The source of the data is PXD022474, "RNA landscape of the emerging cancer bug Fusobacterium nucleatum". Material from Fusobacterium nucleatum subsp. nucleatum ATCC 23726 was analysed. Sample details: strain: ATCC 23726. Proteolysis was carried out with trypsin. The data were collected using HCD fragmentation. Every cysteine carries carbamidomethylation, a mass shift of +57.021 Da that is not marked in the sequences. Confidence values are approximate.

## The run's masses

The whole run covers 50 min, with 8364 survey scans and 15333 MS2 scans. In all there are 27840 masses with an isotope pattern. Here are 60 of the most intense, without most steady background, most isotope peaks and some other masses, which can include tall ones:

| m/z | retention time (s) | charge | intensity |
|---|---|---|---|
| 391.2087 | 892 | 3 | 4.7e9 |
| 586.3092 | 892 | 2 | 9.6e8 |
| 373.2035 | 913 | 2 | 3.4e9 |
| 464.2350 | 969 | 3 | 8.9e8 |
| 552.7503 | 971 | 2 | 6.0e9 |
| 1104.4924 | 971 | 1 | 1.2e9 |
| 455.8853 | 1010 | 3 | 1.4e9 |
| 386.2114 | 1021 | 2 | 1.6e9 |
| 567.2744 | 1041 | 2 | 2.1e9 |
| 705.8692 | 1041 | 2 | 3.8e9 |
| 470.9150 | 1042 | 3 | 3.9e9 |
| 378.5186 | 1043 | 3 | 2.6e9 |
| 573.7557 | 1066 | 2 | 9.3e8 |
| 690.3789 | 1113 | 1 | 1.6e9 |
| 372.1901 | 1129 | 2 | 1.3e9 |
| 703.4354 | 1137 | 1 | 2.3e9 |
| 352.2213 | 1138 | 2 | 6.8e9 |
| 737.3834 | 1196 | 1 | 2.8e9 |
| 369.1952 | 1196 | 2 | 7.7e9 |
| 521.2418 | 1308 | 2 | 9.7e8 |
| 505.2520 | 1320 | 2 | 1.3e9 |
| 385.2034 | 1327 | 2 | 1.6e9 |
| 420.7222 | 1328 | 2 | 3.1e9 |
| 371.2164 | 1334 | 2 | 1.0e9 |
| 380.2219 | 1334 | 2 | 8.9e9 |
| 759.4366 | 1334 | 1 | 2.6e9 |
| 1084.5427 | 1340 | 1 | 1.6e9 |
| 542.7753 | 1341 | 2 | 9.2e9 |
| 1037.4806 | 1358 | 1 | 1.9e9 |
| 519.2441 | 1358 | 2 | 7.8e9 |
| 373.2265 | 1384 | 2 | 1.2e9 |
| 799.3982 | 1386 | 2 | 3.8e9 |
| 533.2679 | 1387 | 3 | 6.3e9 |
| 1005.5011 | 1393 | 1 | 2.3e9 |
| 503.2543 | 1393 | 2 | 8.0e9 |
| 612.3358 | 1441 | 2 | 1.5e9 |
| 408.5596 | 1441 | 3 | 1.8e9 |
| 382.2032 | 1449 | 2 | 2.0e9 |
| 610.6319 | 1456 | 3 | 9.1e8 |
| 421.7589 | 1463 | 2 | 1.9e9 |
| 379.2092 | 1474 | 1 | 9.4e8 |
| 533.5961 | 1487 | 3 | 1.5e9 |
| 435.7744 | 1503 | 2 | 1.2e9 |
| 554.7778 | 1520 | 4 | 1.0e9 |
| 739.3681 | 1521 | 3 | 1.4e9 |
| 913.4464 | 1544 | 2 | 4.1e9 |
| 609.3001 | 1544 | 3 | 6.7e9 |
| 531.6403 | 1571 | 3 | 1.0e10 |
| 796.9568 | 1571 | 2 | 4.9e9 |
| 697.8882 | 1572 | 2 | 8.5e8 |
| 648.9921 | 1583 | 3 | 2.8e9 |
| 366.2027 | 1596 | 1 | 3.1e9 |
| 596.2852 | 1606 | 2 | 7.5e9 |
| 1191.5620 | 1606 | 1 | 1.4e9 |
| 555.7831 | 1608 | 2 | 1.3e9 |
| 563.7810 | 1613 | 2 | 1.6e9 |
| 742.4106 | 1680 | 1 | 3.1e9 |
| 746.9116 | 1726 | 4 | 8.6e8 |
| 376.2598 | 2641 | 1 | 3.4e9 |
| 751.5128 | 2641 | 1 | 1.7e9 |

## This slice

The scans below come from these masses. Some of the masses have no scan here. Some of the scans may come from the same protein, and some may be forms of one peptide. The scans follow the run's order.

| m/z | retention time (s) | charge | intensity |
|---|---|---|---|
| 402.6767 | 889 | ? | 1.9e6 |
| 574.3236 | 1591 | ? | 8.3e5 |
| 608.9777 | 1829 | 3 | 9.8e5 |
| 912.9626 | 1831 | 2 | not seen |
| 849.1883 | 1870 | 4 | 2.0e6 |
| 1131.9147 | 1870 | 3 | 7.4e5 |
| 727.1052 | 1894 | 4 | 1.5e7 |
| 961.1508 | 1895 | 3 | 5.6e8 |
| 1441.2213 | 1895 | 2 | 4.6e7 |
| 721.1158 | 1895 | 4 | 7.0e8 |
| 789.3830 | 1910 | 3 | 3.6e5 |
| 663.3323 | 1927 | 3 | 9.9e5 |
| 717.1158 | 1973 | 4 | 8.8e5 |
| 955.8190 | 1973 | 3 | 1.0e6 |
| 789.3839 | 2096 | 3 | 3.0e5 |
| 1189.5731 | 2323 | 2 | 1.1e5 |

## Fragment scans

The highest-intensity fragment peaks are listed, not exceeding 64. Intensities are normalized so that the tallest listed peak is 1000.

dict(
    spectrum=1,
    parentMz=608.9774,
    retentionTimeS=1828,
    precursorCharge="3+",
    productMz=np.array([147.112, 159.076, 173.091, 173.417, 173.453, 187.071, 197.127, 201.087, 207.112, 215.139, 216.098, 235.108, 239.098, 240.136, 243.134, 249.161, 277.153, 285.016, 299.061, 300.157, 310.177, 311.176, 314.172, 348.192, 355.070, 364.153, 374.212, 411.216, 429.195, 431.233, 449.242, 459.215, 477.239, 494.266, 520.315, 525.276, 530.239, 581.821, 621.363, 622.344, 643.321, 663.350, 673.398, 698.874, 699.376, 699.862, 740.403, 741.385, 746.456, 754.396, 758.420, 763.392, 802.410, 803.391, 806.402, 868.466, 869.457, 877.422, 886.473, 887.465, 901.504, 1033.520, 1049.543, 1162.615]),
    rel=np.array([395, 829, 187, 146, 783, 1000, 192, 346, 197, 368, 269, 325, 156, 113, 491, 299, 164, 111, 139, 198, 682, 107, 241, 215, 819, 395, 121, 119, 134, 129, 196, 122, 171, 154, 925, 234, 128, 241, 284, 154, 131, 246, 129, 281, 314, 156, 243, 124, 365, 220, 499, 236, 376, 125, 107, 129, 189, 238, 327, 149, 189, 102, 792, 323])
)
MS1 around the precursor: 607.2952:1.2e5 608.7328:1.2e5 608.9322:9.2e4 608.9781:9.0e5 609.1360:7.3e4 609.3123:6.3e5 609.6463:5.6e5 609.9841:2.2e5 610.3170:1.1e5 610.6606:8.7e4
Assignments: 147.112: y1, 310.177: y2, 520.315: y4, 621.363: y5, 758.420: y6, 886.473: y7, 1049.543: y8, 525.276: y8(2+), 1162.615: y9, 581.821: y9(2+), 663.350: y10(2+), 698.874: y11(2+), 763.392: y12(2+), 187.071: b2, 300.157: b3, 429.195: b4, 740.403: y6-H2O, 741.385: y6-NH3, 868.466: y7-H2O, 869.457: y7-NH3, 159.076: a2, 173.091: int EA-CO, 201.087: int EA, 207.112: int AY-CO, 215.139: int EI-CO, 235.108: int AY, 243.134: int EI, 249.161: int YL-CO, 277.153: int YL, 314.172: int IEA, 348.192: int AYL, 364.153: int EAY, 477.239: int IEAY, 530.239: int YQHT, 699.376: y11(2+)+i
Call: GEIEAYLYQHTPLYK
Match probability: 99%

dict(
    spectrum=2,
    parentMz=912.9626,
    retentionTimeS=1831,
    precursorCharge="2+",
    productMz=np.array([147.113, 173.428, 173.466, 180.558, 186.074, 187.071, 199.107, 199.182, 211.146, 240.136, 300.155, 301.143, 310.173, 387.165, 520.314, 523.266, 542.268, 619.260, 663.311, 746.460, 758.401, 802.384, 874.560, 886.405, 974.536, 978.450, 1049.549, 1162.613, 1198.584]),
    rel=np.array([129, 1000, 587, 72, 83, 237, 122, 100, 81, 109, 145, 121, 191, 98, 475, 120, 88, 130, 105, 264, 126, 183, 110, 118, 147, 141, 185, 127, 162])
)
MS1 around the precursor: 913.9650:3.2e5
The same neutral mass as scan 1, in a different charge state and at about the same time. Recurring here: scan 1's b2, b3, y1, y2, y4, y8 and y9.
Assignments: 147.113: y1, 310.173: y2, 520.314: y4, 1049.549: y8, 1162.613: y9, 187.071: b2, 300.155: b3, 663.311: b6, 542.268: int LYQH
Call: GEIEAYLYQHTPLYK
Match probability: 99%

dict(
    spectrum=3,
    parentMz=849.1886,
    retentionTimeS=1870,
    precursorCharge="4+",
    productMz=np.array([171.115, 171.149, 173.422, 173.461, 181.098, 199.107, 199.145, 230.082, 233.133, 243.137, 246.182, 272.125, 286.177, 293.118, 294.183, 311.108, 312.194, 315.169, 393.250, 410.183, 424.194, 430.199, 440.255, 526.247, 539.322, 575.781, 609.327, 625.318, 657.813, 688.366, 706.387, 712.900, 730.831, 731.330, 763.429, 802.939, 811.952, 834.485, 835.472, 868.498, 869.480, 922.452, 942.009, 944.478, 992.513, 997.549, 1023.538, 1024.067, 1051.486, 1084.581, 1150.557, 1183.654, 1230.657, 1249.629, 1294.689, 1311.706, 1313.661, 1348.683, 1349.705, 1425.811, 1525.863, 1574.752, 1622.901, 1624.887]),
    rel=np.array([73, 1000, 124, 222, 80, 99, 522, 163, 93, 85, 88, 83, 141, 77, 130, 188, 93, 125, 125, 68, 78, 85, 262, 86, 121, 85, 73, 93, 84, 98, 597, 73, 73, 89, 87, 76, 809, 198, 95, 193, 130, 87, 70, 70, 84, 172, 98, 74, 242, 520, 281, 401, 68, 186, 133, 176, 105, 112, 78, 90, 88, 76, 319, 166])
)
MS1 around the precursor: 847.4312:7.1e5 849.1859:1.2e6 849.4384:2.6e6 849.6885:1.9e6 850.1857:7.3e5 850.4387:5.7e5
Assignments: 246.182: y2, 393.250: y3, 609.327: y5, 706.387: y6, 834.485: y7, 997.549: y8, 1084.581: y9, 1183.654: y10, 1311.706: y11, 712.900: y12(2+), 1525.863: y13, 763.429: y13(2+), 1622.901: y14, 811.952: y14(2+), 868.498: y15(2+), 942.009: y16(2+), 1023.538: y17(2+), 199.145: b2, 286.177: b3, 1249.629: b11, 625.318: b11(2+), 1348.683: b12, 688.366: y6-H2O, 1294.689: y11-NH3, 802.939: y14-H2O(2+), 171.149: a2, 272.125: int K[Formyl]D, 293.118: int YE, 294.183: int LPT-H2O, 311.108: int YM[Oxidation], 312.194: int LPT, 315.169: int SAK[Formyl], 424.194: int YM[Oxidation]L, 430.199: int SAK[Formyl]D, 440.255: int PTLQ, 539.322: int PTLQV
Call: VVSAK[Formyl]DSNKYEVYM[Oxidation]LPTLQVSYKPTDFVK
Match probability: 65%
Also possible: VVSAKDSNK[Formyl]YEVYM[Oxidation]LPTLQVSYKPTDFVK (prob. 25%)
The fragments leave the site open.

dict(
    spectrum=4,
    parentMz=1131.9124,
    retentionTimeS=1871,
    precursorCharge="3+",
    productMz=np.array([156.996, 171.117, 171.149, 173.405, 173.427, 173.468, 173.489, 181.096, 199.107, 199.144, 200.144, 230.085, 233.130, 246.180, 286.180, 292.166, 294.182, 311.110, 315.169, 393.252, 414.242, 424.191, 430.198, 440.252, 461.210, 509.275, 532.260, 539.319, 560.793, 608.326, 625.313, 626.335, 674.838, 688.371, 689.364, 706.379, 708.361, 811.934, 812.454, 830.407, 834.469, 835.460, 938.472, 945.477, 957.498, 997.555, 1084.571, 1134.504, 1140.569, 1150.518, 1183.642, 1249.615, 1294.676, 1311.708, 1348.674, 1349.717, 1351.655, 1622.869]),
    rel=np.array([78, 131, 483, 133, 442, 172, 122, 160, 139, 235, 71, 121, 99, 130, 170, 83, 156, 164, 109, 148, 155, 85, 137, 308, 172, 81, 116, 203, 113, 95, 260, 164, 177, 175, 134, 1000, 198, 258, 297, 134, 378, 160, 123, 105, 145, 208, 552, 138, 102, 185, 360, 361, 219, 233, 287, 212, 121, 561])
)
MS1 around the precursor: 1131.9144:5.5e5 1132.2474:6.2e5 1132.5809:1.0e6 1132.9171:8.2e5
Assignments: 246.180: y2, 393.252: y3, 706.379: y6, 834.469: y7, 997.555: y8, 1084.571: y9, 1183.642: y10, 1311.708: y11, 1622.869: y14, 811.934: y14(2+), 199.144: b2, 286.180: b3, 957.498: b9, 560.793: b10(2+), 1249.615: b11, 625.313: b11(2+), 1348.674: b12, 674.838: b12(2+), 688.371: y6-H2O, 1294.676: y11-NH3, 171.149: a2, 181.096: int PT-H2O, 199.107: int PT, 292.166: int YK, 315.169: int AKD, 424.191: int YM[Oxidation]L, 440.252: int PTLQ, 539.319: int PTLQV
Call: VVSAKDSNK[Formyl]YEVYM[Oxidation]LPTLQVSYKPTDFVK
Match probability: 65%
Also possible: VVSAK[Formyl]DSNKYEVYM[Oxidation]LPTLQVSYKPTDFVK (prob. 15%); VVSAKDS[Formyl]NKYEVYM[Oxidation]LPTLQVSYKPTDFVK (prob. 5%); something else (prob. 15%)
The fragments leave the site open.

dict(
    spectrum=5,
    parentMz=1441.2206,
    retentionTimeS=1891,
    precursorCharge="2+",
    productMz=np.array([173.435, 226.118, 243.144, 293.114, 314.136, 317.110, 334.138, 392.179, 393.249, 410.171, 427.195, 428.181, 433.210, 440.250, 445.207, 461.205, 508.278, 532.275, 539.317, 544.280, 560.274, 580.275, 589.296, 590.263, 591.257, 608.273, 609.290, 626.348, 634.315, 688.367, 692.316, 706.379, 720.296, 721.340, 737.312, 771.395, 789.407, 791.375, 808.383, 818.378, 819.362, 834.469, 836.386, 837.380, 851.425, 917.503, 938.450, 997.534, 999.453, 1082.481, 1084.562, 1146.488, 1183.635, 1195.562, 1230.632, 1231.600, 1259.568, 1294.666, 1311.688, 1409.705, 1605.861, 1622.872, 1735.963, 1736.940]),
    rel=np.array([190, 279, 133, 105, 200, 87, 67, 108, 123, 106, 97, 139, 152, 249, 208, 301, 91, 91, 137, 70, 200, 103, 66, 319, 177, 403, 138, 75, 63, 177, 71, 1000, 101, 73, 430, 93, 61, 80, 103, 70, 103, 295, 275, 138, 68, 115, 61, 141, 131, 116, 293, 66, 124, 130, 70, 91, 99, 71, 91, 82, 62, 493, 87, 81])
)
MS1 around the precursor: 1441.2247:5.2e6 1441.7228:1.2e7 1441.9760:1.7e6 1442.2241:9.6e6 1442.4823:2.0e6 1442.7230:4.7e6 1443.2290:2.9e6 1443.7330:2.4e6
Assignments: 393.249: y3, 508.278: y4, 706.379: y6, 834.469: y7, 997.534: y8, 1084.562: y9, 1183.635: y10, 1311.688: y11, 1622.872: y14, 1735.963: y15, 317.110: b3, 445.207: b4, 608.273: b5, 737.312: b6, 836.386: b7, 999.453: b8, 1146.488: b9, 1259.568: b10, 688.367: y6-H2O, 1294.666: y11-NH3, 1605.861: y14-NH3, 427.195: b4-H2O, 428.181: b4-NH3, 590.263: b5-H2O, 720.296: b6-NH3, 818.378: b7-H2O, 819.362: b7-NH3, 1082.481: b9-CH4SO, 1195.562: b10-CH4SO, 580.275: a5, 808.383: a7, 243.144: int NK, 293.114: int YE, 314.136: int PTD, 440.250: int PTLQ, 461.205: int PTDF, 539.317: int PTLQV, 560.274: int PTDFV, 626.348: int PTLQVS
Call: DSNKYEVYM[Oxidation]LPTLQVSYKPTDFVK
Match probability: 99%

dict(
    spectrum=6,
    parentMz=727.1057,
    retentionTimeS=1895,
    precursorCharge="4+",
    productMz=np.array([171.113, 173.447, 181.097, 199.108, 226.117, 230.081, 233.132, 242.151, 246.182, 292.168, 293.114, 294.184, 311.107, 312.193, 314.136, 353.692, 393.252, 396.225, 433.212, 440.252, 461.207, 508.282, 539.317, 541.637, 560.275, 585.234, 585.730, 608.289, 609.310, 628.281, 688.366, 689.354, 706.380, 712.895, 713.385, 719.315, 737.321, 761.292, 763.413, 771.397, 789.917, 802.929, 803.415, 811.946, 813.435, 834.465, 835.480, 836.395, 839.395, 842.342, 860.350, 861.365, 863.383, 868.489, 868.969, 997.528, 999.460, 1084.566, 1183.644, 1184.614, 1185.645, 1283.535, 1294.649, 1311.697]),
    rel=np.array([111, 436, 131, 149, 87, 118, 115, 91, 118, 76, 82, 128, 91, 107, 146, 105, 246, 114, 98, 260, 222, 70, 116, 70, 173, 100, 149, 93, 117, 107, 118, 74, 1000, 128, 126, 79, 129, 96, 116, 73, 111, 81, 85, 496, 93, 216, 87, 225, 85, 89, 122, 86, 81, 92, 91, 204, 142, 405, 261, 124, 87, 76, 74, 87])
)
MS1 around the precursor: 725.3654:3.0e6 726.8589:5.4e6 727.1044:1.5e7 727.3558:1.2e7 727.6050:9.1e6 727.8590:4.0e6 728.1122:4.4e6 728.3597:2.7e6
Relative to scan 5, this peptide measures about 23.97 Da heavier. Shared peaks include that scan's y3, y4, y6, y7, y8, y9, y10 and y11. Shifted by that mass: scan 5's b7 to 860.350, b10 to 1283.535.
Assignments: 246.182: y2, 393.252: y3, 508.282: y4, 706.380: y6, 353.692: y6(2+), 834.465: y7, 997.528: y8, 1084.566: y9, 1183.644: y10, 1311.697: y11, 712.895: y12(2+), 763.413: y13(2+), 811.946: y14(2+), 541.637: y14(3+), 868.489: y15(2+), 860.350: b7, 585.730: b9(2+), 1283.535: b10, 688.366: y6-H2O, 689.354: y6-NH3, 1294.649: y11-NH3, 802.929: y14-H2O(2+), 803.415: y14-NH3(2+), 842.342: b7-H2O, 171.113: int PT-CO, 181.097: int PT-H2O, 199.108: int PT, 242.151: int LQ, 292.168: int KY, 293.114: int YE, 294.184: int LPT-H2O, 311.107: int YM[Oxidation], 312.193: int LPT, 314.136: int PTD, 440.252: int PTLQ, 461.207: int PTDF, 560.275: int PTDFV
Call: DSNKYEVYM[Oxidation]LPTLQVSYKPTDFVK plus an aluminium ion in place of three protons (+23.958 Da), site not determined
Match probability: 90%

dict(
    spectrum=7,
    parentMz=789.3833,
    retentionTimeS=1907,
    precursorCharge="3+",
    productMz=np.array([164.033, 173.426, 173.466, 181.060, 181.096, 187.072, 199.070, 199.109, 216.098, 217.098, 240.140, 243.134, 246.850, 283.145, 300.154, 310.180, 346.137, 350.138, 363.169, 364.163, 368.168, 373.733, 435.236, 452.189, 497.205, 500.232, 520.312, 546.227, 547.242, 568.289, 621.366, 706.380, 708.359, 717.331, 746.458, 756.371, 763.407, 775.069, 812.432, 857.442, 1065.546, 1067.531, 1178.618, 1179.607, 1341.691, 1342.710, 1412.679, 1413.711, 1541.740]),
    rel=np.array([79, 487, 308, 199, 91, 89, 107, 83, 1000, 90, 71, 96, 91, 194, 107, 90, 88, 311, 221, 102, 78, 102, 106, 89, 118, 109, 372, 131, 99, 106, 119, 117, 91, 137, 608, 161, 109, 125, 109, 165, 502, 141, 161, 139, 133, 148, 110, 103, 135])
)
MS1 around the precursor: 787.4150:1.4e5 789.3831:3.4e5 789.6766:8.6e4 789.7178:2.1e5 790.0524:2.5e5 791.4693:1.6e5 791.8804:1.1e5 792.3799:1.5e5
Against scan 1, this peptide measures about 541.22 Da heavier. Recurring here: scan 1's y2, y4 and y5.
Assignments: 310.180: y2, 520.312: y4, 621.366: y5, 1065.546: y8, 1178.618: y9, 1341.691: y10, 1541.740: y12, 216.098: b2, 363.169: b3, 1067.531: y17-NH3(2+), 199.070: b2-NH3, 346.137: b3-NH3, 350.138: int YGE, 497.205: int FYGE
Call: SQFYGEIEAYLYQH[Oxidation]TPLYK
Match probability: 70%
Also possible: something else (prob. 30%)

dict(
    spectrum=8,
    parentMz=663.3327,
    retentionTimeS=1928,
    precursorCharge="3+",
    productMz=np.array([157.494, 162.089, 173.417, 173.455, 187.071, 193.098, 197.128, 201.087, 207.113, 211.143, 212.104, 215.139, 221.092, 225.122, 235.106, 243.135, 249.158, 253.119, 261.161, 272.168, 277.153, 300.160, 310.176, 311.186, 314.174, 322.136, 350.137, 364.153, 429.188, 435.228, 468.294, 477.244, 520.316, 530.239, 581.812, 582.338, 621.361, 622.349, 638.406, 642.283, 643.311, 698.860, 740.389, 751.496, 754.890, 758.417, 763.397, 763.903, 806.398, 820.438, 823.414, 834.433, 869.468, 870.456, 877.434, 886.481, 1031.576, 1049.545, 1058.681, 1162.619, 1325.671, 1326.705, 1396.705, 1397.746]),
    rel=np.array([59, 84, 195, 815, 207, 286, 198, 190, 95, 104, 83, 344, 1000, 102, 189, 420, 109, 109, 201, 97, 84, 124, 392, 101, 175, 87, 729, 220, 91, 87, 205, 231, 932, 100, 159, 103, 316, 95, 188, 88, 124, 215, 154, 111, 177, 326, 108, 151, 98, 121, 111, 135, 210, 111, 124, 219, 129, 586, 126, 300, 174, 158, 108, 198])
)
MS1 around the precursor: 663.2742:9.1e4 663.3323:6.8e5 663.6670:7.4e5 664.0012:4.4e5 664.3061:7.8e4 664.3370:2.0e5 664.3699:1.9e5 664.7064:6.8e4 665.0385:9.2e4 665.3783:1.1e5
Against scan 2, this peptide measures about 163.07 Da heavier. Shared peaks include scan 2's y2, y4, y8 and y9. Moved by the same mass: scan 2's b2 to 350.137 (b3 here).
Assignments: 310.176: y2, 520.316: y4, 621.361: y5, 311.186: y5(2+), 758.417: y6, 886.481: y7, 1049.545: y8, 1162.619: y9, 581.812: y9(2+), 1325.671: y10, 1396.705: y11, 698.860: y11(2+), 763.397: y12(2+), 221.092: b2, 350.137: b3, 869.468: y7-NH3, 435.228: y7-NH3(2+), 193.098: a2, 322.136: a3, 187.071: int GE, 201.087: int EA, 207.113: int AY-CO, 211.143: int PL, 215.139: int EI-CO, 225.122: int EI-H2O, 235.106: int AY, 243.135: int EI, 249.158: int YL-CO, 277.153: int YL, 364.153: int EAY, 429.188: int YQH, 530.239: int YQHT, 763.903: y12(2+)+i
Call: YGEIEAYLYQHTPLYK
Match probability: 99%

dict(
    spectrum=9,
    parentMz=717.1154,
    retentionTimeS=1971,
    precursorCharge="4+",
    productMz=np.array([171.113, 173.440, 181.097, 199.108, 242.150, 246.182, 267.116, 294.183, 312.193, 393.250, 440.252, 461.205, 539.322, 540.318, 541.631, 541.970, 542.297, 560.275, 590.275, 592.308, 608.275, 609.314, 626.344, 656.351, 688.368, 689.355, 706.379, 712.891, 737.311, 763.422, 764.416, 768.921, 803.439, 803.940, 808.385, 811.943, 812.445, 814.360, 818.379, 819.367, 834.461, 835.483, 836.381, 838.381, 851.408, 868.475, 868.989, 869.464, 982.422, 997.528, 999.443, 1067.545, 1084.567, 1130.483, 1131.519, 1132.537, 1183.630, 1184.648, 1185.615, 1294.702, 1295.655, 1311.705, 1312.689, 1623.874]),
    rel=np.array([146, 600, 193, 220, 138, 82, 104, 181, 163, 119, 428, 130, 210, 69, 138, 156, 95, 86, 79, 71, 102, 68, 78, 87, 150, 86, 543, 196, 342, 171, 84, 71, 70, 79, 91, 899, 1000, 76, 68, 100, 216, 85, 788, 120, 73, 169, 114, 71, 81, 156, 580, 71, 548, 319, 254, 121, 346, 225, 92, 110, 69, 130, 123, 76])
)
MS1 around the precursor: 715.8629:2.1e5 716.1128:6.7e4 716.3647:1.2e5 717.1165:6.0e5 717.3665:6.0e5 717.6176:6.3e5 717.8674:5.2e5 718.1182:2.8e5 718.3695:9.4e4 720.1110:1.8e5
Against scan 5, this peptide measures about 15.99 Da lighter. Recurring here: that scan's b8, y3, y6, y7, y8, y9, y10 and y11. Shifted by that mass: that scan's b9 to 1130.483.
Assignments: 246.182: y2, 393.250: y3, 609.314: y5, 706.379: y6, 834.461: y7, 997.528: y8, 1084.567: y9, 1183.630: y10, 1311.705: y11, 656.351: y11(2+), 712.891: y12(2+), 763.422: y13(2+), 811.943: y14(2+), 541.631: y14(3+), 868.475: y15(2+), 608.275: b5, 737.311: b6, 836.381: b7, 999.443: b8, 1130.483: b9, 592.308: y5-NH3, 688.368: y6-H2O, 689.355: y6-NH3, 1067.545: y9-NH3, 803.439: y14-NH3(2+), 818.379: b7-H2O, 819.367: b7-NH3, 982.422: b8-NH3, 808.385: a7, 171.113: int PT-CO, 181.097: int PT-H2O, 199.108: int PT, 242.150: int LQ, 294.183: int LPT-H2O, 312.193: int LPT, 440.252: int PTLQ, 461.205: int PTDF, 539.322: int PTLQV, 560.275: int PTDFV, 541.970: y14(3+)+i, 803.940: y14-NH3(2+)+i, 812.445: y14(2+)+i
Call: DSNKYEVYMLPTLQVSYKPTDFVK
Match probability: 99%

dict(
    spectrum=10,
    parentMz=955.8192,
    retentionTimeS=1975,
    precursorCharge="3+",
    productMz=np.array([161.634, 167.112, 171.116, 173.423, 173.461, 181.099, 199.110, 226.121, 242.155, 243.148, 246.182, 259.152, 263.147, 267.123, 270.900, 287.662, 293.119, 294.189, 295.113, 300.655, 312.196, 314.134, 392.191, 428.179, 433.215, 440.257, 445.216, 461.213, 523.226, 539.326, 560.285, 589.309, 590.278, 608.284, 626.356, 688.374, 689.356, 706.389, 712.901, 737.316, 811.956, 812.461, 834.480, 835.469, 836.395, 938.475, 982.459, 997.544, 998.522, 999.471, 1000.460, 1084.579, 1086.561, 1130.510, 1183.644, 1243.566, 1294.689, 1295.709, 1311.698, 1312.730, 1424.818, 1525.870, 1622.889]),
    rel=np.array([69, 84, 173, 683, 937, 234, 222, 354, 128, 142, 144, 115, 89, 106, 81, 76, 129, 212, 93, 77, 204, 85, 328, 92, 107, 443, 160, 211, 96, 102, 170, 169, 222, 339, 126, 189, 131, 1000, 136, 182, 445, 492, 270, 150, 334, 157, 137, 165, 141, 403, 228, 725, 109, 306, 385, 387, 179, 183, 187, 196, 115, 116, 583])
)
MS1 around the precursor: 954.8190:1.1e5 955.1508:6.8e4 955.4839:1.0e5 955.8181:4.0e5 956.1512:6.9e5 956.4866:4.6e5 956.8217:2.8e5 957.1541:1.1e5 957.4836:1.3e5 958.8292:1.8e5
The same neutral mass as scan 9, at another charge and at about the same time. Recurring here: scan 9's y6, y7, y8, y9, y10, y11, y12(2+) and y14(2+).
Assignments: 246.182: y2, 706.389: y6, 834.480: y7, 997.544: y8, 1084.579: y9, 1183.644: y10, 1311.698: y11, 712.901: y12(2+), 1622.889: y14, 811.956: y14(2+), 445.216: b4, 608.284: b5, 737.316: b6, 836.395: b7, 1130.510: b9, 1243.566: b10, 688.374: y6-H2O, 689.356: y6-NH3, 1294.689: y11-NH3, 428.179: b4-NH3, 312.196: int LPT, 314.134: int PTD, 440.257: int PTLQ, 523.226: int EVYM, 539.326: int PTLQV, 626.356: int PTLQVS, 812.461: y14(2+)+i
Call: DSNKYEVYMLPTLQVSYKPTDFVK
Match probability: 90%

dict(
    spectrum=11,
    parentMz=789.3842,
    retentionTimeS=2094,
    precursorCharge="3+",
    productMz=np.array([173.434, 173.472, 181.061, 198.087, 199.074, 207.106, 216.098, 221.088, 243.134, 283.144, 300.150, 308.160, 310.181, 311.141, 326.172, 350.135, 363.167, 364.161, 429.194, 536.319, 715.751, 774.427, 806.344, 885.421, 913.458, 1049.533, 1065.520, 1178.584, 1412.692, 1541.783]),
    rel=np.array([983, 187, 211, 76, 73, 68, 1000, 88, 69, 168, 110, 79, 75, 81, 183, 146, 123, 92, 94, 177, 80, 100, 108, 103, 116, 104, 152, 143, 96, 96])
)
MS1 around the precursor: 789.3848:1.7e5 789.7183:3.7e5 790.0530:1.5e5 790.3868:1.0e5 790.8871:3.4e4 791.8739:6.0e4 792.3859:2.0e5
Assignments: 310.181: y2, 536.319: y4, 774.427: y6, 1065.520: y8, 1541.783: y12, 216.098: b2, 363.167: b3, 198.087: b2-H2O, 199.074: b2-NH3, 350.135: int YGE, 429.194: int YQH
Call: SQFYGEIEAYLYQHTP[Oxidation]LYK
Match probability: 35%
Also possible: something else (prob. 65%)

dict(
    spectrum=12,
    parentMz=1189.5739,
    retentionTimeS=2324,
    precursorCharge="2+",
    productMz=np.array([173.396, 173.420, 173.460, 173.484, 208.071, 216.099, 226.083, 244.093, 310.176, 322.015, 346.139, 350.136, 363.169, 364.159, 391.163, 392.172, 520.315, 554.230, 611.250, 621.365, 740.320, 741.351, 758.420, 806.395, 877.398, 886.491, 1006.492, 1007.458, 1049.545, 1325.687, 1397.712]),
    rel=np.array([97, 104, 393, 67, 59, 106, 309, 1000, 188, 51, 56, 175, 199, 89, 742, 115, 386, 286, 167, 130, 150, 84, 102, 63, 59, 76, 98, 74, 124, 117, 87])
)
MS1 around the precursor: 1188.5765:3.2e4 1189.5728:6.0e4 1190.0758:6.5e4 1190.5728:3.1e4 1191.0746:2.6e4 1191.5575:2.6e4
Compared with scan 8, the neutral mass is about 390.16 Da heavier. The peaks in common include that scan's y2, y4, y5, y6, y7, y8 and y10. Shifted by that mass: scan 8's b2 to 611.250 (b5 here).
Assignments: 310.176: y2, 520.315: y4, 621.365: y5, 758.420: y6, 886.491: y7, 1049.545: y8, 1325.687: y10, 244.093: b2, 391.163: b3, 554.230: b4, 611.250: b5, 226.083: b2-H2O, 216.099: a2, 363.169: a3, 350.136: int YGE
Call: [Formyl]-SQFYGEIEAYLYQHTPLYK
Match probability: 90%

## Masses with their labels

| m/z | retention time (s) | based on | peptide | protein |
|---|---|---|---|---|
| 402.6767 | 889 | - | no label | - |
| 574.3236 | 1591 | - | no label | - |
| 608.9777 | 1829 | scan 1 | GEIEAYLYQHTPLYK | Major outer membrane protein (D5RCR8) |
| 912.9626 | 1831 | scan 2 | GEIEAYLYQHTPLYK | Major outer membrane protein (D5RCR8) |
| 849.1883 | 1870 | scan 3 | VVSAK[Formyl]DSNKYEVYM[Oxidation]LPTLQVSYKPTDFVK (site uncertain) | Major outer membrane protein (D5RCR8) |
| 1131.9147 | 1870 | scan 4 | VVSAKDSNK[Formyl]YEVYM[Oxidation]LPTLQVSYKPTDFVK (site uncertain) | Major outer membrane protein (D5RCR8) |
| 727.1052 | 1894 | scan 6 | DSNKYEVYM[Oxidation]LPTLQVSYKPTDFVK with an aluminium ion in place of three protons (+23.958 Da); the site is not settled | Major outer membrane protein (D5RCR8) |
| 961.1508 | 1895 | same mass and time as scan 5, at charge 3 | DSNKYEVYM[Oxidation]LPTLQVSYKPTDFVK | Major outer membrane protein (D5RCR8) |
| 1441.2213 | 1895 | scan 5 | DSNKYEVYM[Oxidation]LPTLQVSYKPTDFVK | Major outer membrane protein (D5RCR8) |
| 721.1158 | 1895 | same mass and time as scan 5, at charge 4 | DSNKYEVYM[Oxidation]LPTLQVSYKPTDFVK | Major outer membrane protein (D5RCR8) |
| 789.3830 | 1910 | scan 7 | SQFYGEIEAYLYQH[Oxidation]TPLYK (uncertain) | Major outer membrane protein (D5RCR8), if the peptide is right |
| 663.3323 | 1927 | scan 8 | YGEIEAYLYQHTPLYK | Major outer membrane protein (D5RCR8) |
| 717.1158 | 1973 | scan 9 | DSNKYEVYMLPTLQVSYKPTDFVK | Major outer membrane protein (D5RCR8) |
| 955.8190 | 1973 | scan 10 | DSNKYEVYMLPTLQVSYKPTDFVK | Major outer membrane protein (D5RCR8) |
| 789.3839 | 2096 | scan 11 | SQFYGEIEAYLYQHTP[Oxidation]LYK (only a guess) | Major outer membrane protein (D5RCR8), if the peptide is right |
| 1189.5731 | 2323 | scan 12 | [Formyl]-SQFYGEIEAYLYQHTPLYK | Major outer membrane protein (D5RCR8) |

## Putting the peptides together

- Scans 1, 2, 3, 4, 5, 6, 8, 9, 10 and 12: 5 peptides of Major outer membrane protein (HMPREF0397_1003, D5RCR8). These scans cover residues 261-279 and 303-331 of its 368 residues. Scans 7 and 11 may belong here too.